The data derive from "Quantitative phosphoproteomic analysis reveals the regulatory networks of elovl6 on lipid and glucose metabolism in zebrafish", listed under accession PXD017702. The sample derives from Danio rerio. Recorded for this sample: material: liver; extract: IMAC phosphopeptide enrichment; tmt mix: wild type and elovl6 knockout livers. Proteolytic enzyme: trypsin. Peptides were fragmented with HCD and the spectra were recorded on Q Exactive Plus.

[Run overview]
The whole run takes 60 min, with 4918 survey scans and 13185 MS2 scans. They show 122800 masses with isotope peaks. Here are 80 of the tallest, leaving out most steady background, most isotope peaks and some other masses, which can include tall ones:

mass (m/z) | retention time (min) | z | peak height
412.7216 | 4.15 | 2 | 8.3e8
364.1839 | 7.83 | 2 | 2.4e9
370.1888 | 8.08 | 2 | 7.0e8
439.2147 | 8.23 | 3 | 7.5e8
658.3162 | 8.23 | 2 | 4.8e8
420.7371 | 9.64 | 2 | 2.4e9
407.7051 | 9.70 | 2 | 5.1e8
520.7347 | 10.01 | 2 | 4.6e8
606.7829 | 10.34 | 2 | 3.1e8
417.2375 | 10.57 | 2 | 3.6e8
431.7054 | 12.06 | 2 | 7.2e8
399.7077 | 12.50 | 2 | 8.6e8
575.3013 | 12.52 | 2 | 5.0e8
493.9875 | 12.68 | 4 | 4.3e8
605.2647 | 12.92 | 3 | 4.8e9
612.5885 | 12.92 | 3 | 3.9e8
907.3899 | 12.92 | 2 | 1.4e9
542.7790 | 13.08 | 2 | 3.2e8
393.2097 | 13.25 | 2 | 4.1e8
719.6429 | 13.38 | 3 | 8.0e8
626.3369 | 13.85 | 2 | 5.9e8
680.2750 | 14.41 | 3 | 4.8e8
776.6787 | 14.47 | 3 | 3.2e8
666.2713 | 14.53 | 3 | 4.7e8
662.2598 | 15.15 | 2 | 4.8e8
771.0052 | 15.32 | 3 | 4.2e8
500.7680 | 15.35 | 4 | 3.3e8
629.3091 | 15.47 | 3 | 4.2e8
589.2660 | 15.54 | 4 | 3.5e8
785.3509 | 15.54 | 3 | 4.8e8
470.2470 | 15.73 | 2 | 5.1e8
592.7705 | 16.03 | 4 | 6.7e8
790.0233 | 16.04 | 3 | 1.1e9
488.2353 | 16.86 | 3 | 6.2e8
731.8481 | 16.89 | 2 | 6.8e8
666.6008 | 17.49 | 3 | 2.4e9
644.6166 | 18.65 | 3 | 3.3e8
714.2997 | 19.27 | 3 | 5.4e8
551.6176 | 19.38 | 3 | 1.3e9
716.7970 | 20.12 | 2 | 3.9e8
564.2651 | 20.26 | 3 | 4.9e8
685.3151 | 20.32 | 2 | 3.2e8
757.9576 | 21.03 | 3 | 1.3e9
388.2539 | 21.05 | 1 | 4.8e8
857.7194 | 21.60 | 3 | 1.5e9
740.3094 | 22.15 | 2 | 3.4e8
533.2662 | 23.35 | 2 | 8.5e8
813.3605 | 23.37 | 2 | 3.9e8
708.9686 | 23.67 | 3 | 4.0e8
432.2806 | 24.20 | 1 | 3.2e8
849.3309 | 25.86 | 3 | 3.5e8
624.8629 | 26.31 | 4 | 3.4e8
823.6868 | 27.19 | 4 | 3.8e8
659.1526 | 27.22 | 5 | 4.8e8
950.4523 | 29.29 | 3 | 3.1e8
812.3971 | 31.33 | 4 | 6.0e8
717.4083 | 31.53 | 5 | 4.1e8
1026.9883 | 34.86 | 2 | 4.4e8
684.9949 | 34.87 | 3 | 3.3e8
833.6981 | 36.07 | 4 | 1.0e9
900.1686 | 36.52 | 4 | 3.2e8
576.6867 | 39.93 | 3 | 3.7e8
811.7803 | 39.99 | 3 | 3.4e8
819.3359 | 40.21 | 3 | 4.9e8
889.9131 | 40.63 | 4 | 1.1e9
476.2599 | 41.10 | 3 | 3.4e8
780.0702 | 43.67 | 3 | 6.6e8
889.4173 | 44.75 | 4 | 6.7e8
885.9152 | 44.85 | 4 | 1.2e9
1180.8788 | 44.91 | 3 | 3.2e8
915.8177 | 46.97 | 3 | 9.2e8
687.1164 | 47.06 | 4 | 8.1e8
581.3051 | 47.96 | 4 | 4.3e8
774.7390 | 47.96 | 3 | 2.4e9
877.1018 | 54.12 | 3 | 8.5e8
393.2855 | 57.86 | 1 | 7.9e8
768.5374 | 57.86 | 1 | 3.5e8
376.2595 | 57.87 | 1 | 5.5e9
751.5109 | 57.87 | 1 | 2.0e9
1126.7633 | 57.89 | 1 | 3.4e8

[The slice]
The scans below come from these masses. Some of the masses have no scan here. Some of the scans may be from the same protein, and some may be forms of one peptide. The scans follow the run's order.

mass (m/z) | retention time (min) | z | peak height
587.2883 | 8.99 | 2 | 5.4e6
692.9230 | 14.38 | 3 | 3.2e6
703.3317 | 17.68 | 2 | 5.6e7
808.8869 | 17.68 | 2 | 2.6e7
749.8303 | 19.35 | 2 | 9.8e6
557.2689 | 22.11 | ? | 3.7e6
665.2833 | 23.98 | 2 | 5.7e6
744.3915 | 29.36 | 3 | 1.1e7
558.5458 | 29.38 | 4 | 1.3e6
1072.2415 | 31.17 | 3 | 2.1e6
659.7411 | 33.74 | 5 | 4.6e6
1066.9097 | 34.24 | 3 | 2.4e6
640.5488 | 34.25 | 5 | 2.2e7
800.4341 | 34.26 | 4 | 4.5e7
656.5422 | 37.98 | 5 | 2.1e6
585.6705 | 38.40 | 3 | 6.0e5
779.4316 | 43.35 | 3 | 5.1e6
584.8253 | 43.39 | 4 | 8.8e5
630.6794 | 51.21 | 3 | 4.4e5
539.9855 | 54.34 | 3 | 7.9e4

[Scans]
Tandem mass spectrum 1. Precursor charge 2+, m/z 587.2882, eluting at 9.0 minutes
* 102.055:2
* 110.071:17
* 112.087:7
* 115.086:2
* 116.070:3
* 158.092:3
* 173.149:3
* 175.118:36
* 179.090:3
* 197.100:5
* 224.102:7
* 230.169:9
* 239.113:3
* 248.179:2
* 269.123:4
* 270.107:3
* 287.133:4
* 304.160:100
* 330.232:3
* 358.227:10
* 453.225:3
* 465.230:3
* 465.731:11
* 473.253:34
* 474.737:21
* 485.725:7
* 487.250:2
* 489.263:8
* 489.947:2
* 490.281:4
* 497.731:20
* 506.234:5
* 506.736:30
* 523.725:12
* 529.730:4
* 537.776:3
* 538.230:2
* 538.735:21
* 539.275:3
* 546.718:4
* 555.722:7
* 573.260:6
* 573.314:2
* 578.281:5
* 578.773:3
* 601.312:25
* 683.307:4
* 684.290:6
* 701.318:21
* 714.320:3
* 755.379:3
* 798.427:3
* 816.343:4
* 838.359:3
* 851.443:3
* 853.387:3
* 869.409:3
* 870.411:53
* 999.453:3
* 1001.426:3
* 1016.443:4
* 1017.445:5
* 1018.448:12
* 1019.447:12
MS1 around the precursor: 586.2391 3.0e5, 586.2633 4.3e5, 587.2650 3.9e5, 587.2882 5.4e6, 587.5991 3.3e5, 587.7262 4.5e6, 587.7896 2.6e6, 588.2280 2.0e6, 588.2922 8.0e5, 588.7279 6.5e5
Candidate peptides: {"[+229.1629]-QDQPGDER": "almost certain"}
From: Protein PRRC2C (prrc2c, A0ACD6B7S9)
Annotated peaks:
* 102.055:2 immonium E
* 110.071:17 n/a
* 112.087:7 immonium R-NH3
* 115.086:2 n/a
* 116.070:3 n/a
* 158.092:3 y1-NH3
* 173.149:3 n/a
* 175.118:36 y1
* 179.090:3 n/a
* 197.100:5 n/a
* 224.102:7 n/a
* 230.169:9 tag ion
* 239.113:3 n/a
* 248.179:2 n/a
* 269.123:4 n/a
* 270.107:3 int. PGD
* 287.133:4 y5++
* 304.160:100 y2
* 330.232:3 a1
* 358.227:10 b1
* 453.225:3 n/a
* 465.230:3 n/a
* 465.731:11 n/a
* 473.253:34 b2
* 474.737:21 n/a
* 485.725:7 n/a
* 487.250:2 n/a
* 489.263:8 n/a
* 489.947:2 n/a
* 490.281:4 n/a
* 497.731:20 n/a
* 506.234:5 n/a
* 506.736:30 n/a
* 523.725:12 n/a
* 529.730:4 n/a
* 537.776:3 n/a
* 538.230:2 n/a
* 538.735:21 n/a
* 539.275:3 n/a
* 546.718:4 n/a
* 555.722:7 n/a
* 573.260:6 y5
* 573.314:2 a3
* 578.281:5 parent-H2O++
* 578.773:3 parent-NH3++
* 601.312:25 b3
* 683.307:4 y6-H2O
* 684.290:6 y6-NH3
* 701.318:21 y6
* 714.320:3 n/a
* 755.379:3 b5
* 798.427:3 n/a
* 816.343:4 y7
* 838.359:3 n/a
* 851.443:3 n/a
* 853.387:3 b6-NH3
* 869.409:3 n/a
* 870.411:53 b6
* 999.453:3 b7
* 1001.426:3 n/a
* 1016.443:4 n/a
* 1017.445:5 n/a
* 1018.448:12 n/a
* 1019.447:12 n/a

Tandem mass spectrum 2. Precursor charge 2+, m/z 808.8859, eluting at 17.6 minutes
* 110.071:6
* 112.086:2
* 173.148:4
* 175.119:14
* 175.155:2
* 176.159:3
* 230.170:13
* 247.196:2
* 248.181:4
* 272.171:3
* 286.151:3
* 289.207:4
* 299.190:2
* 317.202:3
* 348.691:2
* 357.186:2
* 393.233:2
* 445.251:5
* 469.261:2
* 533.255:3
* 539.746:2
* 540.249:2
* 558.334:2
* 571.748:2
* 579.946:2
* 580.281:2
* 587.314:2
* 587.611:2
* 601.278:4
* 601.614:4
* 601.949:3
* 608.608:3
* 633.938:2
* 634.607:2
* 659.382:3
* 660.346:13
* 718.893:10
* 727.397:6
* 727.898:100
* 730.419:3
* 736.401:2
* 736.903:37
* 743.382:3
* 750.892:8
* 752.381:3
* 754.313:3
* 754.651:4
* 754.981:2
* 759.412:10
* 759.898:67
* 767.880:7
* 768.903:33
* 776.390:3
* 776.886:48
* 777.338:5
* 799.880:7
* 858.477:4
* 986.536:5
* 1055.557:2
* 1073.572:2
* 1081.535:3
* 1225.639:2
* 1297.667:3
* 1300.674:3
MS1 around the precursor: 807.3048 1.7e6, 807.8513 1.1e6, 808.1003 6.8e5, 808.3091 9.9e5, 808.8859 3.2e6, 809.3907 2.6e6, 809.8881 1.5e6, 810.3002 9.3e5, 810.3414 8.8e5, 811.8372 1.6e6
Candidate peptides: {"[+229.1629]-S[+79.9663]M[+15.9949]SQQATIAAQR": "about even", "[+229.1629]-SM[+15.9949]S[+79.9663]QQATIAAQR": "about even"}
From: Vacuolar protein sorting-associated protein 26B (vps26b, Q7ZV03)
Annotated peaks under the best match:
* 110.071:6 n/a
* 112.086:2 immonium R-NH3
* 173.148:4 n/a
* 175.119:14 y1
* 175.155:2 n/a
* 176.159:3 n/a
* 230.170:13 tag ion
* 247.196:2 n/a
* 248.181:4 n/a
* 272.171:3 n/a
* 286.151:3 y2-NH3
* 289.207:4 n/a
* 299.190:2 n/a
* 317.202:3 n/a
* 348.691:2 n/a
* 357.186:2 y3-NH3
* 393.233:2 n/a
* 445.251:5 y4
* 469.261:2 n/a
* 533.255:3 b3-H3PO4
* 539.746:2 n/a
* 540.249:2 n/a
* 558.334:2 y5
* 571.748:2 n/a
* 579.946:2 n/a
* 580.281:2 n/a
* 587.314:2 n/a
* 587.611:2 n/a
* 601.278:4 n/a
* 601.614:4 n/a
* 601.949:3 n/a
* 608.608:3 n/a
* 633.938:2 n/a
* 634.607:2 n/a
* 659.382:3 y6
* 660.346:13 n/a
* 718.893:10 n/a
* 727.397:6 n/a
* 727.898:100 n/a
* 730.419:3 y7
* 736.401:2 n/a
* 736.903:37 n/a
* 743.382:3 n/a
* 750.892:8 n/a
* 752.381:3 n/a
* 754.313:3 n/a
* 754.651:4 n/a
* 754.981:2 n/a
* 759.412:10 n/a
* 759.898:67 parent-H3PO4++
* 767.880:7 n/a
* 768.903:33 n/a
* 776.390:3 n/a
* 776.886:48 parent-CH4SO++
* 777.338:5 n/a
* 799.880:7 parent-H2O++
* 858.477:4 y8
* 986.536:5 y9
* 1055.557:2 y10-H2O
* 1073.572:2 y10
* 1081.535:3 n/a
* 1225.639:2 n/a
* 1297.667:3 n/a
* 1300.674:3 n/a

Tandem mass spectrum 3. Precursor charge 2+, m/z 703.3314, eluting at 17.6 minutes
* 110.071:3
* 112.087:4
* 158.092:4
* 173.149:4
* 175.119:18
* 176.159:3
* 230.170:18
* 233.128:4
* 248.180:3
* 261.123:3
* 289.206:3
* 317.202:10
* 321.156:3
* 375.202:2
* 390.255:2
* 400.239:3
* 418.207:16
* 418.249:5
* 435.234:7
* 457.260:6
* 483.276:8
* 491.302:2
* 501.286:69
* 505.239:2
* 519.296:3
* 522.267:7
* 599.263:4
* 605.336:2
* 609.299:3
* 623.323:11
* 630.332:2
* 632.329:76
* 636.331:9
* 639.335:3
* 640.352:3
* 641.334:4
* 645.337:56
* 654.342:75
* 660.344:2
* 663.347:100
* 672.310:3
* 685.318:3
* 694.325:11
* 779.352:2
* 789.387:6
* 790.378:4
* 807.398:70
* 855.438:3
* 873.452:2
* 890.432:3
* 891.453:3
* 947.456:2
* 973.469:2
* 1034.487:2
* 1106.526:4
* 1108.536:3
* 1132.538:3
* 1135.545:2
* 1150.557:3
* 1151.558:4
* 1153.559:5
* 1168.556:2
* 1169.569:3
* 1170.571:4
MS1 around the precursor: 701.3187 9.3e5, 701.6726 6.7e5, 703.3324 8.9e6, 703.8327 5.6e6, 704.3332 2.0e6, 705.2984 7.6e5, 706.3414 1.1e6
Candidate peptides: {"[+229.1629]-STT[+79.9663]PTSSPYR": "almost certain"}
From: Protein PRRC2C (prrc2c, A0ACD6B7S9)
Annotated peaks:
* 110.071:3 n/a
* 112.087:4 immonium R-NH3
* 158.092:4 y1-NH3
* 173.149:4 n/a
* 175.119:18 y1
* 176.159:3 n/a
* 230.170:18 tag ion
* 233.128:4 int. PY-CO
* 248.180:3 n/a
* 261.123:3 int. PY
* 289.206:3 a1
* 317.202:10 b1
* 321.156:3 y2-NH3
* 375.202:2 n/a
* 390.255:2 a2
* 400.239:3 b2-H2O
* 418.207:16 y3-NH3
* 418.249:5 b2
* 435.234:7 y3
* 457.260:6 n/a
* 483.276:8 n/a
* 491.302:2 n/a
* 501.286:69 b3-H3PO4
* 505.239:2 y4-NH3
* 519.296:3 n/a
* 522.267:7 y4
* 599.263:4 b3
* 605.336:2 n/a
* 609.299:3 y5
* 623.323:11 n/a
* 630.332:2 n/a
* 632.329:76 n/a
* 636.331:9 n/a
* 639.335:3 n/a
* 640.352:3 n/a
* 641.334:4 n/a
* 645.337:56 n/a
* 654.342:75 parent-H3PO4++
* 660.344:2 n/a
* 663.347:100 n/a
* 672.310:3 n/a
* 685.318:3 n/a
* 694.325:11 parent-H2O++
* 779.352:2 b5-H2O
* 789.387:6 y7-H2O
* 790.378:4 y7-NH3
* 807.398:70 y7
* 855.438:3 n/a
* 873.452:2 b7-H3PO4
* 890.432:3 y8-H3PO4
* 891.453:3 n/a
* 947.456:2 n/a
* 973.469:2 n/a
* 1034.487:2 n/a
* 1106.526:4 n/a
* 1108.536:3 n/a
* 1132.538:3 n/a
* 1135.545:2 n/a
* 1150.557:3 n/a
* 1151.558:4 n/a
* 1153.559:5 n/a
* 1168.556:2 n/a
* 1169.569:3 n/a
* 1170.571:4 n/a

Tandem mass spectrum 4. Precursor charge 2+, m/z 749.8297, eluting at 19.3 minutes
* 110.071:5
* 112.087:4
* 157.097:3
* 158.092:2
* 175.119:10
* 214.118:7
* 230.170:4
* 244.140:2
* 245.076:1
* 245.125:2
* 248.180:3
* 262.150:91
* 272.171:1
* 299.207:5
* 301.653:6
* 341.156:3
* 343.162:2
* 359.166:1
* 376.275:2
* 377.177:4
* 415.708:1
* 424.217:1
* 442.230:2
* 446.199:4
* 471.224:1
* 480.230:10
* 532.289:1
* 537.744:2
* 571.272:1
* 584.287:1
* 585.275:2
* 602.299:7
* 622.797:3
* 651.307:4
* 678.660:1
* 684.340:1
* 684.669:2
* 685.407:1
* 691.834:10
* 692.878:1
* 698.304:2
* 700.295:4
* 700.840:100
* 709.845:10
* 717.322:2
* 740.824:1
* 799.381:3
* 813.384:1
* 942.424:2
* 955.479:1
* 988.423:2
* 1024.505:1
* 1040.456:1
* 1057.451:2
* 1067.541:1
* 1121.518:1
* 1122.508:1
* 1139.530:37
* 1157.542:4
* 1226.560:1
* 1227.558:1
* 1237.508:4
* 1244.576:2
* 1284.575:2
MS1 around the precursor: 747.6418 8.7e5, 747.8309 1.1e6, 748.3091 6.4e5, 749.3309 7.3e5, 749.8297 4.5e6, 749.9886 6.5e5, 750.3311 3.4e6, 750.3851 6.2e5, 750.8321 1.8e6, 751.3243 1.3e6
Candidate peptides: unassigned

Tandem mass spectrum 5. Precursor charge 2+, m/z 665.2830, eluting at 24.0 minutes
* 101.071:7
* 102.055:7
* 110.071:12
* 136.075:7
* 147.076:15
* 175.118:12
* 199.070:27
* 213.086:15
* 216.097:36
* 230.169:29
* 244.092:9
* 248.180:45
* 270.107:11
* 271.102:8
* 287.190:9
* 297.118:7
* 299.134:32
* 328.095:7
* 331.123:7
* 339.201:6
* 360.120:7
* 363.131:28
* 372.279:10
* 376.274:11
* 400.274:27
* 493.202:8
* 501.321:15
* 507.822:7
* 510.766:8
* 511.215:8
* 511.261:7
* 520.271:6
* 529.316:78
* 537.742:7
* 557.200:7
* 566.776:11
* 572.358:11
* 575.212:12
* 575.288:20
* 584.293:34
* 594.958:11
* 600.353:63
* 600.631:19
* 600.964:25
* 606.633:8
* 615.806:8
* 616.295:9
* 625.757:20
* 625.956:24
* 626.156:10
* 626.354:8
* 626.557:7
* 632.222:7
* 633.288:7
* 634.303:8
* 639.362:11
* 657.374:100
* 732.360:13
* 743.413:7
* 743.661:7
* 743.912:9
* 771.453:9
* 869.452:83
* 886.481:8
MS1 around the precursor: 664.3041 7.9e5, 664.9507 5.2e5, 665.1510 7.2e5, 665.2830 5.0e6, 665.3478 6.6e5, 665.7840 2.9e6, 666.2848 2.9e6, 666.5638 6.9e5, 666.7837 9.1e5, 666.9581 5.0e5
Candidate peptides: {"[+229.1629]-GLEAGPDM[+15.9949]S[+79.9663]Q": "almost certain"}
From: Heterogeneous nuclear ribonucleoprotein Q isoform X5 (syncrip, A0A8M3AKL3)
Annotated peaks:
* 101.071:7 immonium Q
* 102.055:7 immonium E
* 110.071:12 n/a
* 136.075:7 n/a
* 147.076:15 y1
* 175.118:12 n/a
* 199.070:27 n/a
* 213.086:15 int. PD
* 216.097:36 y2-H3PO4
* 230.169:29 tag ion
* 244.092:9 n/a
* 248.180:45 n/a
* 270.107:11 int. GPD
* 271.102:8 n/a
* 287.190:9 b1
* 297.118:7 n/a
* 299.134:32 n/a
* 328.095:7 n/a
* 331.123:7 n/a
* 339.201:6 n/a
* 360.120:7 int. PDM[+15.9949]
* 363.131:28 y3-H3PO4
* 372.279:10 a2
* 376.274:11 n/a
* 400.274:27 b2
* 493.202:8 n/a
* 501.321:15 a3
* 507.822:7 n/a
* 510.766:8 n/a
* 511.215:8 n/a
* 511.261:7 n/a
* 520.271:6 n/a
* 529.316:78 b3
* 537.742:7 n/a
* 557.200:7 n/a
* 566.776:11 n/a
* 572.358:11 a4
* 575.212:12 y5-H3PO4
* 575.288:20 n/a
* 584.293:34 n/a
* 594.958:11 n/a
* 600.353:63 b4
* 600.631:19 n/a
* 600.964:25 n/a
* 606.633:8 n/a
* 615.806:8 n/a
* 616.295:9 parent-H3PO4++
* 625.757:20 n/a
* 625.956:24 n/a
* 626.156:10 n/a
* 626.354:8 n/a
* 626.557:7 n/a
* 632.222:7 n/a
* 633.288:7 n/a
* 634.303:8 n/a
* 639.362:11 b5-H2O
* 657.374:100 b5
* 732.360:13 n/a
* 743.413:7 n/a
* 743.661:7 n/a
* 743.912:9 n/a
* 771.453:9 n/a
* 869.452:83 b7
* 886.481:8 n/a

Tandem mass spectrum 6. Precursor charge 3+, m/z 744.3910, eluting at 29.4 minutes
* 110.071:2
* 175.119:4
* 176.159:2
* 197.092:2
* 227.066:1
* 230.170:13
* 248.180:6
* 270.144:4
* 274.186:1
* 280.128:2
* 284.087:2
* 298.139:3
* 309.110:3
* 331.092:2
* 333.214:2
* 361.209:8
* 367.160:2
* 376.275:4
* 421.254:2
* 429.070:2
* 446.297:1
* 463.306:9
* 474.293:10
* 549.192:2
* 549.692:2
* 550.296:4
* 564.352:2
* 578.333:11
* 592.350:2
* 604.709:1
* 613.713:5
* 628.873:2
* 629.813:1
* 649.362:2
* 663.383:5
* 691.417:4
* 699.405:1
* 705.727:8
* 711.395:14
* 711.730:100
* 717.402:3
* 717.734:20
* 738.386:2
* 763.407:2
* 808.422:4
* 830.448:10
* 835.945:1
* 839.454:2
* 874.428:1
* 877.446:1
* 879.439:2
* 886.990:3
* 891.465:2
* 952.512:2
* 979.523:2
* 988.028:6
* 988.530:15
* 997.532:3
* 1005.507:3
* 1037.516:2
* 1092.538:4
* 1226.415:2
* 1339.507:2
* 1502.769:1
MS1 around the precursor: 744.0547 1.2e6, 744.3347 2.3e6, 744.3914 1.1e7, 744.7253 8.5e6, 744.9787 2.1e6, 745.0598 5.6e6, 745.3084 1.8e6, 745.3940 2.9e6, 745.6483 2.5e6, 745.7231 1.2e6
Candidate peptides: {"[+229.1629]-MLPQAK[+229.1629]ES[+79.9663]SEESK[+229.1629]": "almost certain"}
From: Kininogen-1 isoform X1 (kng1, A0A8M2BIB3)
Annotated peaks:
* 110.071:2 n/a
* 175.119:4 n/a
* 176.159:2 n/a
* 197.092:2 n/a
* 227.066:1 n/a
* 230.170:13 tag ion
* 248.180:6 n/a
* 270.144:4 n/a
* 274.186:1 n/a
* 280.128:2 n/a
* 284.087:2 n/a
* 298.139:3 n/a
* 309.110:3 n/a
* 331.092:2 n/a
* 333.214:2 a1
* 361.209:8 b1
* 367.160:2 n/a
* 376.275:4 y1
* 421.254:2 n/a
* 429.070:2 n/a
* 446.297:1 a2
* 463.306:9 y2
* 474.293:10 b2
* 549.192:2 n/a
* 549.692:2 n/a
* 550.296:4 n/a
* 564.352:2 b6++
* 578.333:11 n/a
* 592.350:2 y3
* 604.709:1 n/a
* 613.713:5 n/a
* 628.873:2 b7++
* 629.813:1 n/a
* 649.362:2 n/a
* 663.383:5 b8-H3PO4++
* 691.417:4 n/a
* 699.405:1 b4
* 705.727:8 n/a
* 711.395:14 n/a
* 711.730:100 parent-H3PO4+++
* 717.402:3 n/a
* 717.734:20 n/a
* 738.386:2 parent-H2O+++
* 763.407:2 n/a
* 808.422:4 y5
* 830.448:10 y11-H3PO4++
* 835.945:1 b11-H3PO4++
* 839.454:2 n/a
* 874.428:1 n/a
* 877.446:1 y6-H3PO4
* 879.439:2 y11++
* 886.990:3 y12-H3PO4++
* 891.465:2 n/a
* 952.512:2 n/a
* 979.523:2 n/a
* 988.028:6 n/a
* 988.530:15 n/a
* 997.532:3 n/a
* 1005.507:3 n/a
* 1037.516:2 n/a
* 1092.538:4 n/a
* 1226.415:2 n/a
* 1339.507:2 n/a
* 1502.769:1 n/a

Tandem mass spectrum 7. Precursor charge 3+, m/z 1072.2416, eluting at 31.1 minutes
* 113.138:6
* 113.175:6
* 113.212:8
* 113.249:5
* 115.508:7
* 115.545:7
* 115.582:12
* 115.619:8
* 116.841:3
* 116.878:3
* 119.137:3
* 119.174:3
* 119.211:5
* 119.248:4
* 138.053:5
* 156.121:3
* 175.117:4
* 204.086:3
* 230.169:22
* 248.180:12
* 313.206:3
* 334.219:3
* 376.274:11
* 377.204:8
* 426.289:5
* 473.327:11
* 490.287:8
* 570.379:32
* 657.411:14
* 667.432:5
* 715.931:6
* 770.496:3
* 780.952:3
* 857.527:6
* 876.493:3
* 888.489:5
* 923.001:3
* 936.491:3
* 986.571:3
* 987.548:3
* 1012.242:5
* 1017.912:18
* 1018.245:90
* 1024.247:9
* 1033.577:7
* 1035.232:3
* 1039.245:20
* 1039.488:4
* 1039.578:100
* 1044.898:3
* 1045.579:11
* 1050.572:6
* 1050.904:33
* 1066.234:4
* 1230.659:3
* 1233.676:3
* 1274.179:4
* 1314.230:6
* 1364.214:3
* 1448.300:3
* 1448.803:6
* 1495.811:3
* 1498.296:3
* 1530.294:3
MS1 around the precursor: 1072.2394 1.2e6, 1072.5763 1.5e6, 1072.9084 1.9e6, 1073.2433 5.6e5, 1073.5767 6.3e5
Candidate peptides: {"[+229.1629]-M[+15.9949]LPQAK[+229.1629]ES[+79.9663]SEESK[+229.1629]ESISPPK[+229.1629]": "more likely than not", "[+229.1629]-M[+15.9949]LPQAK[+229.1629]ESS[+79.9663]EESK[+229.1629]ESISPPK[+229.1629]": "less likely"}
From: Kininogen-1 isoform X1 (kng1, A0A8M2BIB3)
Annotated peaks under the best match:
* 113.138:6 n/a
* 113.175:6 n/a
* 113.212:8 n/a
* 113.249:5 n/a
* 115.508:7 n/a
* 115.545:7 n/a
* 115.582:12 n/a
* 115.619:8 n/a
* 116.841:3 n/a
* 116.878:3 n/a
* 119.137:3 n/a
* 119.174:3 n/a
* 119.211:5 n/a
* 119.248:4 n/a
* 138.053:5 n/a
* 156.121:3 n/a
* 175.117:4 n/a
* 204.086:3 n/a
* 230.169:22 tag ion
* 248.180:12 n/a
* 313.206:3 n/a
* 334.219:3 n/a
* 376.274:11 y1
* 377.204:8 b1
* 426.289:5 b2-CH4SO
* 473.327:11 y2
* 490.287:8 b2
* 570.379:32 y3
* 657.411:14 y4
* 667.432:5 n/a
* 715.931:6 y9++
* 770.496:3 y5
* 780.952:3 n/a
* 857.527:6 y6
* 876.493:3 n/a
* 888.489:5 y12++
* 923.001:3 y13-H3PO4++
* 936.491:3 n/a
* 986.571:3 y7
* 987.548:3 n/a
* 1012.242:5 n/a
* 1017.912:18 n/a
* 1018.245:90 n/a
* 1024.247:9 n/a
* 1033.577:7 n/a
* 1035.232:3 n/a
* 1039.245:20 n/a
* 1039.488:4 n/a
* 1039.578:100 parent-H3PO4+++
* 1044.898:3 n/a
* 1045.579:11 n/a
* 1050.572:6 n/a
* 1050.904:33 parent-CH4SO+++
* 1066.234:4 parent-H2O+++
* 1230.659:3 b16-H3PO4++
* 1233.676:3 n/a
* 1274.179:4 b17-H3PO4++
* 1314.230:6 y18-H3PO4++
* 1364.214:3 n/a
* 1448.300:3 n/a
* 1448.803:6 n/a
* 1495.811:3 n/a
* 1498.296:3 n/a
* 1530.294:3 n/a

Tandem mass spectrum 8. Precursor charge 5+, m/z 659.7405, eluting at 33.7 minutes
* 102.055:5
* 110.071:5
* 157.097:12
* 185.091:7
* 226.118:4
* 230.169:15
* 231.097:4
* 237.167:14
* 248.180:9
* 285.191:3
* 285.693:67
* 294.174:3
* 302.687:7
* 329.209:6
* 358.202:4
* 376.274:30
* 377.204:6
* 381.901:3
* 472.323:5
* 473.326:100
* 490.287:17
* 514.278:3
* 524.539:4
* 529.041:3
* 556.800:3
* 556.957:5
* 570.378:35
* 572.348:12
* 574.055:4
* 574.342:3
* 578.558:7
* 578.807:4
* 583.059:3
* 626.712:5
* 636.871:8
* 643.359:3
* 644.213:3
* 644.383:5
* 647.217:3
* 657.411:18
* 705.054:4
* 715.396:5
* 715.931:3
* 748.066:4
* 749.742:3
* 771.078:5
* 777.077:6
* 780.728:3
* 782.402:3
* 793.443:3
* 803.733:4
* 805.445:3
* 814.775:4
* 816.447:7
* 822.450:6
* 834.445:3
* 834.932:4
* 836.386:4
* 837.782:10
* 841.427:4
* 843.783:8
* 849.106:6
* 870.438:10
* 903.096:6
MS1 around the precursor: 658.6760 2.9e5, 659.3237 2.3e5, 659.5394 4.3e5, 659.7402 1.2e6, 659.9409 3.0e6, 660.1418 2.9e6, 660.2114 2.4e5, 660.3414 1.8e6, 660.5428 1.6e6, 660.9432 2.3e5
Candidate peptides: {"[+229.1629]-M[+15.9949]LPQAK[+229.1629]ES[+79.9663]S[+79.9663]EESK[+229.1629]ESISPPK[+229.1629]": "about even", "[+229.1629]-M[+15.9949]LPQAK[+229.1629]ESSEES[+79.9663]K[+229.1629]ES[+79.9663]ISPPK[+229.1629]": "less likely", "[+229.1629]-M[+15.9949]LPQAK[+229.1629]ESS[+79.9663]EESK[+229.1629]ES[+79.9663]ISPPK[+229.1629]": "less likely", "[+229.1629]-M[+15.9949]LPQAK[+229.1629]ES[+79.9663]SEESK[+229.1629]ES[+79.9663]ISPPK[+229.1629]": "less likely"}
From: Kininogen-1 isoform X1 (kng1, A0A8M2BIB3), if the peptide is right
Annotated peaks under the best match:
* 102.055:5 immonium E
* 110.071:5 n/a
* 157.097:12 int. SP-CO
* 185.091:7 int. SP
* 226.118:4 int. PQ
* 230.169:15 tag ion
* 231.097:4 n/a
* 237.167:14 y2++
* 248.180:9 n/a
* 285.191:3 n/a
* 285.693:67 y3++
* 294.174:3 n/a
* 302.687:7 n/a
* 329.209:6 y4++
* 358.202:4 n/a
* 376.274:30 y1
* 377.204:6 b1
* 381.901:3 n/a
* 472.323:5 n/a
* 473.326:100 y2
* 490.287:17 b2
* 514.278:3 n/a
* 524.539:4 n/a
* 529.041:3 n/a
* 556.800:3 n/a
* 556.957:5 n/a
* 570.378:35 y3
* 572.348:12 b6++
* 574.055:4 n/a
* 574.342:3 n/a
* 578.558:7 n/a
* 578.807:4 n/a
* 583.059:3 n/a
* 626.712:5 n/a
* 636.871:8 b7++
* 643.359:3 n/a
* 644.213:3 n/a
* 644.383:5 n/a
* 647.217:3 n/a
* 657.411:18 y4
* 705.054:4 n/a
* 715.396:5 b4
* 715.931:3 y9++
* 748.066:4 n/a
* 749.742:3 n/a
* 771.078:5 n/a
* 777.077:6 n/a
* 780.728:3 n/a
* 782.402:3 n/a
* 793.443:3 n/a
* 803.733:4 n/a
* 805.445:3 n/a
* 814.775:4 n/a
* 816.447:7 n/a
* 822.450:6 n/a
* 834.445:3 n/a
* 834.932:4 n/a
* 836.386:4 n/a
* 837.782:10 n/a
* 841.427:4 n/a
* 843.783:8 n/a
* 849.106:6 n/a
* 870.438:10 n/a
* 903.096:6 n/a

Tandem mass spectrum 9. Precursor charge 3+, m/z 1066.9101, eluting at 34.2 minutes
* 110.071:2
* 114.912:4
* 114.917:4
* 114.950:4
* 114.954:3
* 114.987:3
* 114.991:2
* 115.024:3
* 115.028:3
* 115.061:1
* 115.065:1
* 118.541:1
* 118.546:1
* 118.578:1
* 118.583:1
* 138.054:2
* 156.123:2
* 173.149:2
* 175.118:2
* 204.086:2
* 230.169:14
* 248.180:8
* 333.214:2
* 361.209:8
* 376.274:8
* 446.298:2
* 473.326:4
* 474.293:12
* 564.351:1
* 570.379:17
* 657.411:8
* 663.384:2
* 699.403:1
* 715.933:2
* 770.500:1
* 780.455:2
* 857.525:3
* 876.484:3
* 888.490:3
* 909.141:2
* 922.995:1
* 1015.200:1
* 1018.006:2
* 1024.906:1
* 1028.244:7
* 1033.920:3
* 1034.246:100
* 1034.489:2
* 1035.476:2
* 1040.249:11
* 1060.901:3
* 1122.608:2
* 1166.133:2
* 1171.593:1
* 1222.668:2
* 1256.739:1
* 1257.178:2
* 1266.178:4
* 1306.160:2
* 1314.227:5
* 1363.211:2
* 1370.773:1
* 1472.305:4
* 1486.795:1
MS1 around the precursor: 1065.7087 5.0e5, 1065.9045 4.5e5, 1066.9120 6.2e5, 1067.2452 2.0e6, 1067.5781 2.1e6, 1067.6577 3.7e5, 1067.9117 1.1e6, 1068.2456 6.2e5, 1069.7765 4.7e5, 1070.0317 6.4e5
Compared with scan 6, the neutral mass is about 967.56 Da heavier. Recurring here: scan 6's b1, b2, b4, b6++ and y1. Shifted by that mass, divided by the ion's charge: scan 6's y11++ to 1363.211 (y18++ here).
Candidate peptides: {"[+229.1629]-MLPQAK[+229.1629]ES[+79.9663]SEESK[+229.1629]ESISPPK[+229.1629]": "highly likely"}
From: Kininogen-1 isoform X1 (kng1, A0A8M2BIB3)
Annotated peaks:
* 110.071:2 n/a
* 114.912:4 n/a
* 114.917:4 n/a
* 114.950:4 n/a
* 114.954:3 n/a
* 114.987:3 n/a
* 114.991:2 n/a
* 115.024:3 n/a
* 115.028:3 n/a
* 115.061:1 n/a
* 115.065:1 n/a
* 118.541:1 n/a
* 118.546:1 n/a
* 118.578:1 n/a
* 118.583:1 n/a
* 138.054:2 n/a
* 156.123:2 n/a
* 173.149:2 n/a
* 175.118:2 n/a
* 204.086:2 n/a
* 230.169:14 tag ion
* 248.180:8 n/a
* 333.214:2 a1
* 361.209:8 b1
* 376.274:8 y1
* 446.298:2 a2
* 473.326:4 y2
* 474.293:12 b2
* 564.351:1 b6++
* 570.379:17 y3
* 657.411:8 y4
* 663.384:2 b8-H3PO4++
* 699.403:1 b4
* 715.933:2 y9++
* 770.500:1 y5
* 780.455:2 y10++
* 857.525:3 y6
* 876.484:3 n/a
* 888.490:3 y12++
* 909.141:2 y18+++
* 922.995:1 y13-H3PO4++
* 1015.200:1 n/a
* 1018.006:2 n/a
* 1024.906:1 n/a
* 1028.244:7 n/a
* 1033.920:3 n/a
* 1034.246:100 parent-H3PO4+++
* 1034.489:2 n/a
* 1035.476:2 n/a
* 1040.249:11 n/a
* 1060.901:3 parent-H2O+++
* 1122.608:2 b14-H3PO4++
* 1166.133:2 b15-H3PO4++
* 1171.593:1 b14++
* 1222.668:2 b16-H3PO4++
* 1256.739:1 b7
* 1257.178:2 n/a
* 1266.178:4 b17-H3PO4++
* 1306.160:2 b17-H2O++
* 1314.227:5 y18-H3PO4++
* 1363.211:2 y18++
* 1370.773:1 y19-H3PO4++
* 1472.305:4 n/a
* 1486.795:1 n/a

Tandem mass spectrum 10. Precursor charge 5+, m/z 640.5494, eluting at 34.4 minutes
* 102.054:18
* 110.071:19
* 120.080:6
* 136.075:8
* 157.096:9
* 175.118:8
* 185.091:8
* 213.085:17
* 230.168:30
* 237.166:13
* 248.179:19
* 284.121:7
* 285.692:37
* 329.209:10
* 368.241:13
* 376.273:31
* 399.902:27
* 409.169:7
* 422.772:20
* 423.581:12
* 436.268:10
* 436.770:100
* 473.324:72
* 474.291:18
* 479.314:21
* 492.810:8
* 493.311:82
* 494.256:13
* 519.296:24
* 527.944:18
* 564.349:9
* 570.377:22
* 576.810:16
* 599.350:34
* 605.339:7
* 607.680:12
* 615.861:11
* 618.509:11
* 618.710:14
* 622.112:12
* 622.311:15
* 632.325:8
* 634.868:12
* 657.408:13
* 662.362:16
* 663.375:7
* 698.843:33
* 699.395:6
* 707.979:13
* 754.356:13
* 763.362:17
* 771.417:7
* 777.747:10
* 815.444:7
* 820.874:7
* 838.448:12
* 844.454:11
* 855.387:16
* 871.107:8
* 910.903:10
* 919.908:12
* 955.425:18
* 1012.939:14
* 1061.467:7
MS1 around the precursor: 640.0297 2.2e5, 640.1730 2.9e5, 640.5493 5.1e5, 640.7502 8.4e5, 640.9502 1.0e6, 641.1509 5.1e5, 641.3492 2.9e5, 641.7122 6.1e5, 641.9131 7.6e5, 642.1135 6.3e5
The same neutral mass as scan 9, in a different charge state and at about the same time. Recurring here: scan 9's b2, b4, b6++, y1, y2, y3 and y4.
Candidate peptides: {"[+229.1629]-MLPQAK[+229.1629]ES[+79.9663]SEESK[+229.1629]ESISPPK[+229.1629]": "more likely than not", "[+229.1629]-MLPQAK[+229.1629]ESS[+79.9663]EESK[+229.1629]ESISPPK[+229.1629]": "less likely"}
From: Kininogen-1 isoform X1 (kng1, A0A8M2BIB3)
Annotated peaks under the best match:
* 102.054:18 immonium E
* 110.071:19 n/a
* 120.080:6 n/a
* 136.075:8 n/a
* 157.096:9 n/a
* 175.118:8 n/a
* 185.091:8 n/a
* 213.085:17 n/a
* 230.168:30 tag ion
* 237.166:13 y2++
* 248.179:19 n/a
* 284.121:7 n/a
* 285.692:37 y3++
* 329.209:10 y4++
* 368.241:13 n/a
* 376.273:31 y1
* 399.902:27 n/a
* 409.169:7 n/a
* 422.772:20 n/a
* 423.581:12 n/a
* 436.268:10 n/a
* 436.770:100 n/a
* 473.324:72 y2
* 474.291:18 b2
* 479.314:21 n/a
* 492.810:8 n/a
* 493.311:82 n/a
* 494.256:13 n/a
* 519.296:24 n/a
* 527.944:18 n/a
* 564.349:9 b6++
* 570.377:22 y3
* 576.810:16 n/a
* 599.350:34 n/a
* 605.339:7 n/a
* 607.680:12 n/a
* 615.861:11 n/a
* 618.509:11 n/a
* 618.710:14 n/a
* 622.112:12 n/a
* 622.311:15 n/a
* 632.325:8 n/a
* 634.868:12 n/a
* 657.408:13 y4
* 662.362:16 n/a
* 663.375:7 b8-H3PO4++
* 698.843:33 n/a
* 699.395:6 b4
* 707.979:13 n/a
* 754.356:13 n/a
* 763.362:17 n/a
* 771.417:7 b10-H3PO4++
* 777.747:10 n/a
* 815.444:7 n/a
* 820.874:7 n/a
* 838.448:12 n/a
* 844.454:11 n/a
* 855.387:16 n/a
* 871.107:8 n/a
* 910.903:10 n/a
* 919.908:12 n/a
* 955.425:18 n/a
* 1012.939:14 n/a
* 1061.467:7 n/a

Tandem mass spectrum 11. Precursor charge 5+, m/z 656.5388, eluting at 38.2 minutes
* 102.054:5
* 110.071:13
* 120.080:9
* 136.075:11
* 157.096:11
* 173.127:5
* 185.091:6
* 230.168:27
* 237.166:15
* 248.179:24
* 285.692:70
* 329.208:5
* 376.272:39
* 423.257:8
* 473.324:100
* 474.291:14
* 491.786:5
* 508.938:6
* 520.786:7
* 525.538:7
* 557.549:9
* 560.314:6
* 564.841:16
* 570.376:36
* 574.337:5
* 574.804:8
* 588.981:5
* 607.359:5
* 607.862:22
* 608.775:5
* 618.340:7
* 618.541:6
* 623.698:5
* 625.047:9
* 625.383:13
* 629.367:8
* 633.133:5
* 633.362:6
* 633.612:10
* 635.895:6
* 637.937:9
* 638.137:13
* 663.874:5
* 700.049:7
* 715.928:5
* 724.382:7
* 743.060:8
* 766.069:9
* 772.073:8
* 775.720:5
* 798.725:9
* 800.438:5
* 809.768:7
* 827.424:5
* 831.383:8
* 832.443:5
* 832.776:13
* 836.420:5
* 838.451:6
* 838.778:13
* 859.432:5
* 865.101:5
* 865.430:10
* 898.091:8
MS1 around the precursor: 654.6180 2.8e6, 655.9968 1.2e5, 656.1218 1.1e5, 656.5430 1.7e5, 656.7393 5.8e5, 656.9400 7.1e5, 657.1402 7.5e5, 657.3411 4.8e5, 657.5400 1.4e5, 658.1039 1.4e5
Candidate peptides: {"[+229.1629]-MLPQAK[+229.1629]ES[+79.9663]S[+79.9663]EESK[+229.1629]ESISPPK[+229.1629]": "less likely", "[+229.1629]-MLPQAK[+229.1629]ESSEESK[+229.1629]ES[+79.9663]IS[+79.9663]PPK[+229.1629]": "less likely", "[+229.1629]-MLPQAK[+229.1629]ESSEES[+79.9663]K[+229.1629]ESIS[+79.9663]PPK[+229.1629]": "less likely", "[+229.1629]-MLPQAK[+229.1629]ESS[+79.9663]EESK[+229.1629]ESIS[+79.9663]PPK[+229.1629]": "less likely"}
From: Kininogen-1 isoform X1 (kng1, A0A8M2BIB3), if the peptide is right
Annotated peaks under the best match:
* 102.054:5 immonium E
* 110.071:13 n/a
* 120.080:9 n/a
* 136.075:11 n/a
* 157.096:11 n/a
* 173.127:5 n/a
* 185.091:6 n/a
* 230.168:27 tag ion
* 237.166:15 y2++
* 248.179:24 n/a
* 285.692:70 y3++
* 329.208:5 y4++
* 376.272:39 y1
* 423.257:8 n/a
* 473.324:100 y2
* 474.291:14 b2
* 491.786:5 n/a
* 508.938:6 n/a
* 520.786:7 n/a
* 525.538:7 n/a
* 557.549:9 n/a
* 560.314:6 n/a
* 564.841:16 n/a
* 570.376:36 y3
* 574.337:5 int. ESK[+229.1629]
* 574.804:8 n/a
* 588.981:5 n/a
* 607.359:5 n/a
* 607.862:22 n/a
* 608.775:5 n/a
* 618.340:7 n/a
* 618.541:6 n/a
* 623.698:5 n/a
* 625.047:9 n/a
* 625.383:13 n/a
* 629.367:8 n/a
* 633.133:5 n/a
* 633.362:6 n/a
* 633.612:10 n/a
* 635.895:6 n/a
* 637.937:9 n/a
* 638.137:13 n/a
* 663.874:5 n/a
* 700.049:7 n/a
* 715.928:5 y9++
* 724.382:7 n/a
* 743.060:8 n/a
* 766.069:9 n/a
* 772.073:8 n/a
* 775.720:5 n/a
* 798.725:9 n/a
* 800.438:5 n/a
* 809.768:7 n/a
* 827.424:5 n/a
* 831.383:8 n/a
* 832.443:5 n/a
* 832.776:13 n/a
* 836.420:5 n/a
* 838.451:6 n/a
* 838.778:13 n/a
* 859.432:5 n/a
* 865.101:5 n/a
* 865.430:10 n/a
* 898.091:8 n/a

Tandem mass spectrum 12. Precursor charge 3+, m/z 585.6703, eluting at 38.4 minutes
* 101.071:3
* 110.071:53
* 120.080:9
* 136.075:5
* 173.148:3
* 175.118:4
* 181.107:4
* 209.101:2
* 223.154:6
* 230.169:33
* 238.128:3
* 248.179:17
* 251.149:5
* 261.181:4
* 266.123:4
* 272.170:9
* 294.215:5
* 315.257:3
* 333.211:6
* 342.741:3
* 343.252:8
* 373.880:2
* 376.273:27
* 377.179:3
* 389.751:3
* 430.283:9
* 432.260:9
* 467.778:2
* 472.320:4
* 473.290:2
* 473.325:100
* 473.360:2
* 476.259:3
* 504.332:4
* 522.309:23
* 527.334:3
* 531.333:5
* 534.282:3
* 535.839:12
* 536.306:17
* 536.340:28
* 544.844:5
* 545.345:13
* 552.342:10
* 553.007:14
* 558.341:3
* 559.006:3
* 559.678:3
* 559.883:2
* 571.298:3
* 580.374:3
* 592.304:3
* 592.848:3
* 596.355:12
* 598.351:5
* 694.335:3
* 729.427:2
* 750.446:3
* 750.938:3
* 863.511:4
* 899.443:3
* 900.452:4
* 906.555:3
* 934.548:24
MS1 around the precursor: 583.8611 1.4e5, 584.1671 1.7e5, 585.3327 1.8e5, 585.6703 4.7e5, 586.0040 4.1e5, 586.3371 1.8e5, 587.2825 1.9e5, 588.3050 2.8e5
Candidate peptides: {"[+229.1629]-LSPS[+79.9663]PLGAHIPK[+229.1629]": "almost certain"}
From: Si:dkey-46g23.1 (tnrc6bb.1, A0A286YB96)
Annotated peaks:
* 101.071:3 n/a
* 110.071:53 immonium H
* 120.080:9 n/a
* 136.075:5 n/a
* 173.148:3 n/a
* 175.118:4 n/a
* 181.107:4 int. AH-CO
* 209.101:2 int. AH
* 223.154:6 int. HI-CO
* 230.169:33 tag ion
* 238.128:3 n/a
* 248.179:17 n/a
* 251.149:5 int. HI
* 261.181:4 n/a
* 266.123:4 int. GAH
* 272.170:9 n/a
* 294.215:5 n/a
* 315.257:3 a1
* 333.211:6 n/a
* 342.741:3 n/a
* 343.252:8 b1
* 373.880:2 n/a
* 376.273:27 y1
* 377.179:3 n/a
* 389.751:3 n/a
* 430.283:9 b2
* 432.260:9 n/a
* 467.778:2 n/a
* 472.320:4 n/a
* 473.290:2 n/a
* 473.325:100 y2
* 473.360:2 n/a
* 476.259:3 int. PLGAH
* 504.332:4 n/a
* 522.309:23 n/a
* 527.334:3 b3
* 531.333:5 y8++
* 534.282:3 n/a
* 535.839:12 n/a
* 536.306:17 b9-H3PO4++
* 536.340:28 n/a
* 544.844:5 n/a
* 545.345:13 n/a
* 552.342:10 n/a
* 553.007:14 parent-H3PO4+++
* 558.341:3 n/a
* 559.006:3 n/a
* 559.678:3 n/a
* 559.883:2 n/a
* 571.298:3 n/a
* 580.374:3 n/a
* 592.304:3 n/a
* 592.848:3 b10-H3PO4++
* 596.355:12 b4-H3PO4
* 598.351:5 n/a
* 694.335:3 b4
* 729.427:2 n/a
* 750.446:3 n/a
* 750.938:3 n/a
* 863.511:4 b7-H3PO4
* 899.443:3 n/a
* 900.452:4 n/a
* 906.555:3 n/a
* 934.548:24 b8-H3PO4

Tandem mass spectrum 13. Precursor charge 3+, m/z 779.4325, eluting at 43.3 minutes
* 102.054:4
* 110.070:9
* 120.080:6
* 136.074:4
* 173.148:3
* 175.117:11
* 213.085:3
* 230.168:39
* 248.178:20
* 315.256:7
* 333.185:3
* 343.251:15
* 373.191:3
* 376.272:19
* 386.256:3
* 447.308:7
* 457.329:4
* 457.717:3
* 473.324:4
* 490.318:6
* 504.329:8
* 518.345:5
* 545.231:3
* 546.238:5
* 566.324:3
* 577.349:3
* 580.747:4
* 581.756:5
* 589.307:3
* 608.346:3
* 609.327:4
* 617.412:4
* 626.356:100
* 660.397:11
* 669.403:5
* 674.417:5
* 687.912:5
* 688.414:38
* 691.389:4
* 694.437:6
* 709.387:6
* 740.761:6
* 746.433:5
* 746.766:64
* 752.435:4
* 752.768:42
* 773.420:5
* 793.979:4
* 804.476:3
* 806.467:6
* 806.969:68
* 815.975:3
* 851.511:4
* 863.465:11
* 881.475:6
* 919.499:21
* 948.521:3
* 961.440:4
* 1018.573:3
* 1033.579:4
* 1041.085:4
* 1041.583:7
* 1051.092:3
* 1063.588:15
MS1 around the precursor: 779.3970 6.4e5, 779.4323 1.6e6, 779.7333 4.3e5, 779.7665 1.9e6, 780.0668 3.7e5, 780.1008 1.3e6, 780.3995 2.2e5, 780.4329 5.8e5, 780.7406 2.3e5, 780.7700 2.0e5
Candidate peptides: {"[+229.1629]-LFSGGIDVK[+229.1629]PGT[+79.9663]PPVSAR": "almost certain"}
From: Protein PRRC2C (prrc2c, A0ACD6B7S9)
Annotated peaks:
* 102.054:4 n/a
* 110.070:9 n/a
* 120.080:6 immonium F
* 136.074:4 n/a
* 173.148:3 n/a
* 175.117:11 y1
* 213.085:3 n/a
* 230.168:39 tag ion
* 248.178:20 n/a
* 315.256:7 a1
* 333.185:3 y3
* 343.251:15 b1
* 373.191:3 n/a
* 376.272:19 n/a
* 386.256:3 n/a
* 447.308:7 n/a
* 457.329:4 int. VK[+229.1629]
* 457.717:3 n/a
* 473.324:4 n/a
* 490.318:6 b2
* 504.329:8 n/a
* 518.345:5 n/a
* 545.231:3 n/a
* 546.238:5 n/a
* 566.324:3 n/a
* 577.349:3 b3
* 580.747:4 n/a
* 581.756:5 n/a
* 589.307:3 n/a
* 608.346:3 y6-H2O
* 609.327:4 y6-NH3
* 617.412:4 n/a
* 626.356:100 y6
* 660.397:11 y11-H3PO4++
* 669.403:5 int. DVK[+229.1629]P
* 674.417:5 n/a
* 687.912:5 n/a
* 688.414:38 b9++
* 691.389:4 b5
* 694.437:6 n/a
* 709.387:6 y11++
* 740.761:6 n/a
* 746.433:5 n/a
* 746.766:64 parent-H3PO4+++
* 752.435:4 n/a
* 752.768:42 n/a
* 773.420:5 parent-H2O+++
* 793.979:4 n/a
* 804.476:3 b6
* 806.467:6 n/a
* 806.969:68 b12-H3PO4++
* 815.975:3 n/a
* 851.511:4 n/a
* 863.465:11 y9-H3PO4
* 881.475:6 n/a
* 919.499:21 b7
* 948.521:3 y17-H3PO4++
* 961.440:4 y9
* 1018.573:3 b8
* 1033.579:4 n/a
* 1041.085:4 n/a
* 1041.583:7 n/a
* 1051.092:3 n/a
* 1063.588:15 n/a

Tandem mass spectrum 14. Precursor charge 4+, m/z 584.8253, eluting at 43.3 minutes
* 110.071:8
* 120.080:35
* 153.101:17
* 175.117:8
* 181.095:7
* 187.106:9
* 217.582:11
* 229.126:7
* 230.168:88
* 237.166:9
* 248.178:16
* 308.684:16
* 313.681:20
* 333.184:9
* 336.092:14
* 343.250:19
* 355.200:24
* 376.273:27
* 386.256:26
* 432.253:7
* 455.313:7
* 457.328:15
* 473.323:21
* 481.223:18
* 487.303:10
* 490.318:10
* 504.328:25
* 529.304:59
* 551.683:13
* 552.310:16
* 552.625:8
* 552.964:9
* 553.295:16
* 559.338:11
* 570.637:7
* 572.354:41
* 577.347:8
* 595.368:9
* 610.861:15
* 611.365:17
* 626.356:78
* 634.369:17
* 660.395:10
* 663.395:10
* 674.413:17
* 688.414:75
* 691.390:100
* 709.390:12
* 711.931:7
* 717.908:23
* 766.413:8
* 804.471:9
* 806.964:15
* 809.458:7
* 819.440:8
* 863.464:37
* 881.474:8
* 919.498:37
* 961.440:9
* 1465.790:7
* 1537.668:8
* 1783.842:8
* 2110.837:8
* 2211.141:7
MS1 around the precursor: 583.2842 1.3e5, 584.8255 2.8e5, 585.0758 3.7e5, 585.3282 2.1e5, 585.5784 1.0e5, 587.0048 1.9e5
The same neutral mass as scan 13, in a different charge state and at about the same time. The peaks in common include that scan's b6, b7, b9++, y1, y3, y6, y9 and y11++.
Candidate peptides: {"[+229.1629]-LFSGGIDVK[+229.1629]PGT[+79.9663]PPVSAR": "almost certain"}
From: Protein PRRC2C (prrc2c, A0ACD6B7S9)
Annotated peaks:
* 110.071:8 n/a
* 120.080:35 immonium F
* 153.101:17 n/a
* 175.117:8 y1
* 181.095:7 n/a
* 187.106:9 int. VS
* 217.582:11 n/a
* 229.126:7 y2-NH3
* 230.168:88 tag ion
* 237.166:9 n/a
* 248.178:16 n/a
* 308.684:16 n/a
* 313.681:20 y6++
* 333.184:9 y3
* 336.092:14 int. PGT[+79.9663]
* 343.250:19 b1
* 355.200:24 y7-H3PO4++
* 376.273:27 n/a
* 386.256:26 n/a
* 432.253:7 y4
* 455.313:7 int. K[+229.1629]P
* 457.328:15 int. VK[+229.1629]
* 473.323:21 n/a
* 481.223:18 y9++
* 487.303:10 n/a
* 490.318:10 b2
* 504.328:25 n/a
* 529.304:59 y5
* 551.683:13 n/a
* 552.310:16 n/a
* 552.625:8 n/a
* 552.964:9 n/a
* 553.295:16 n/a
* 559.338:11 b3-H2O
* 570.637:7 n/a
* 572.354:41 int. DVK[+229.1629]
* 577.347:8 b3
* 595.368:9 n/a
* 610.861:15 y10-H3PO4++
* 611.365:17 y10-H3PO4++ isotope
* 626.356:78 y6
* 634.369:17 b4
* 660.395:10 y11-H3PO4++
* 663.395:10 a5
* 674.413:17 n/a
* 688.414:75 b9++
* 691.390:100 b5
* 709.390:12 y11++
* 711.931:7 n/a
* 717.908:23 y12-H3PO4++
* 766.413:8 y8-H3PO4
* 804.471:9 b6
* 806.964:15 b12-H3PO4++
* 809.458:7 n/a
* 819.440:8 n/a
* 863.464:37 y9-H3PO4
* 881.474:8 n/a
* 919.498:37 b7
* 961.440:9 y9
* 1465.790:7 n/a
* 1537.668:8 n/a
* 1783.842:8 n/a
* 2110.837:8 n/a
* 2211.141:7 n/a

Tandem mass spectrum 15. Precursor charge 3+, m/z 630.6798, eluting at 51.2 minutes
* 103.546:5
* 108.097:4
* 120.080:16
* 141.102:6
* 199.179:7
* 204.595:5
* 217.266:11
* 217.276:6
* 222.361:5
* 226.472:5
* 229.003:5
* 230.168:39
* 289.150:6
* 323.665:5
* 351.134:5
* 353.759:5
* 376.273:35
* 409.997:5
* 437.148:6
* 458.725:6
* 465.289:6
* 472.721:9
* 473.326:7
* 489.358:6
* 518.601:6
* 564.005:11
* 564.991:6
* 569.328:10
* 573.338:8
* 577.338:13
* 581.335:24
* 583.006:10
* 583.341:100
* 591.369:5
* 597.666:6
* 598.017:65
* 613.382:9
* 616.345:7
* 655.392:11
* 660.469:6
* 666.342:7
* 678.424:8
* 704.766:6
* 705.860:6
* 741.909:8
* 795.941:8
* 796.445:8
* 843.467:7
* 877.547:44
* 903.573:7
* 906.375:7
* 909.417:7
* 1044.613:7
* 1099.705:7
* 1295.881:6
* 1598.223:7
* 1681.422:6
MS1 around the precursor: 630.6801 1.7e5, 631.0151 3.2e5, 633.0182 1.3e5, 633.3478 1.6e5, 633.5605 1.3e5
Candidate peptides: no peptide assigned

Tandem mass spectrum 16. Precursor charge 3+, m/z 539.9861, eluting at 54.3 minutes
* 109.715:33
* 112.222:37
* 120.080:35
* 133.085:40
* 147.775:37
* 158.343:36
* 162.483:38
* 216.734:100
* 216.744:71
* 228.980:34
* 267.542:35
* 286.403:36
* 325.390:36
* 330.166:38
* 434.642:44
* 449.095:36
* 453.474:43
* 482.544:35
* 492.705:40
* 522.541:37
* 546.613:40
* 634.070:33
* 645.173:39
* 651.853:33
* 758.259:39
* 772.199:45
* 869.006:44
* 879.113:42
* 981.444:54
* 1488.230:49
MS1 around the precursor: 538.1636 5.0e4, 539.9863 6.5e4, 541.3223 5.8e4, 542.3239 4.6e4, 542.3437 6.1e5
Candidate peptides: unknown

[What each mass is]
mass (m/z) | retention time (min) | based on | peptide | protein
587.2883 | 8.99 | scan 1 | [+229.1629]-QDQPGDER | prrc2c
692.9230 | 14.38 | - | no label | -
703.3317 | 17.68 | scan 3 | [+229.1629]-STT[+79.9663]PTSSPYR | prrc2c
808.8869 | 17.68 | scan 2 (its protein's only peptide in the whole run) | [+229.1629]-S[+79.9663]M[+15.9949]SQQATIAAQR (site uncertain) | vps26b (rests on one peptide)
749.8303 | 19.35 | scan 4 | no label | -
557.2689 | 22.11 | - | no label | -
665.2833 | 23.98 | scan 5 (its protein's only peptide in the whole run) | [+229.1629]-GLEAGPDM[+15.9949]S[+79.9663]Q | syncrip (rests on one peptide)
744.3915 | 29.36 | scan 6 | [+229.1629]-MLPQAK[+229.1629]ES[+79.9663]SEESK[+229.1629] | kng1
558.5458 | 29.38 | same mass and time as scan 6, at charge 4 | [+229.1629]-MLPQAK[+229.1629]ES[+79.9663]SEESK[+229.1629] | kng1
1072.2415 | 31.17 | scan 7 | [+229.1629]-M[+15.9949]LPQAK[+229.1629]ES[+79.9663]SEESK[+229.1629]ESISPPK[+229.1629] (site uncertain) | kng1
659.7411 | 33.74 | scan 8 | [+229.1629]-M[+15.9949]LPQAK[+229.1629]ES[+79.9663]S[+79.9663]EESK[+229.1629]ESISPPK[+229.1629] (only a guess) | kng1, if the peptide is right
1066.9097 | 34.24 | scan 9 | [+229.1629]-MLPQAK[+229.1629]ES[+79.9663]SEESK[+229.1629]ESISPPK[+229.1629] | kng1
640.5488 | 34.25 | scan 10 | [+229.1629]-MLPQAK[+229.1629]ES[+79.9663]SEESK[+229.1629]ESISPPK[+229.1629] (site uncertain) | kng1
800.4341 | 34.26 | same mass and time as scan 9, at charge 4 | [+229.1629]-MLPQAK[+229.1629]ES[+79.9663]SEESK[+229.1629]ESISPPK[+229.1629] | kng1
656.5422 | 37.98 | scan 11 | [+229.1629]-MLPQAK[+229.1629]ES[+79.9663]S[+79.9663]EESK[+229.1629]ESISPPK[+229.1629] (only a guess) | kng1, if the peptide is right
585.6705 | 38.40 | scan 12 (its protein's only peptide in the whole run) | [+229.1629]-LSPS[+79.9663]PLGAHIPK[+229.1629] | tnrc6bb.1 (rests on one peptide)
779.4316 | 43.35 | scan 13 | [+229.1629]-LFSGGIDVK[+229.1629]PGT[+79.9663]PPVSAR | prrc2c
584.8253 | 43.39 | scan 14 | [+229.1629]-LFSGGIDVK[+229.1629]PGT[+79.9663]PPVSAR | prrc2c
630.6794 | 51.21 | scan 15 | no label | -
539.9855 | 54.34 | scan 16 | no label | -

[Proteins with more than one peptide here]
- Scans 1, 3, 13 and 14: 3 peptides of Protein PRRC2C (prrc2c, A0ACD6B7S9). These scans cover residues 91-98 and 2588-2615 of its 2815 residues.
- Scans 6, 7, 9 and 10: 2 peptides of Kininogen-1 isoform X1 (kng1, A0A8M2BIB3). These scans cover residues 271-290 of its 332 residues. Scans 8 and 11 may belong here too.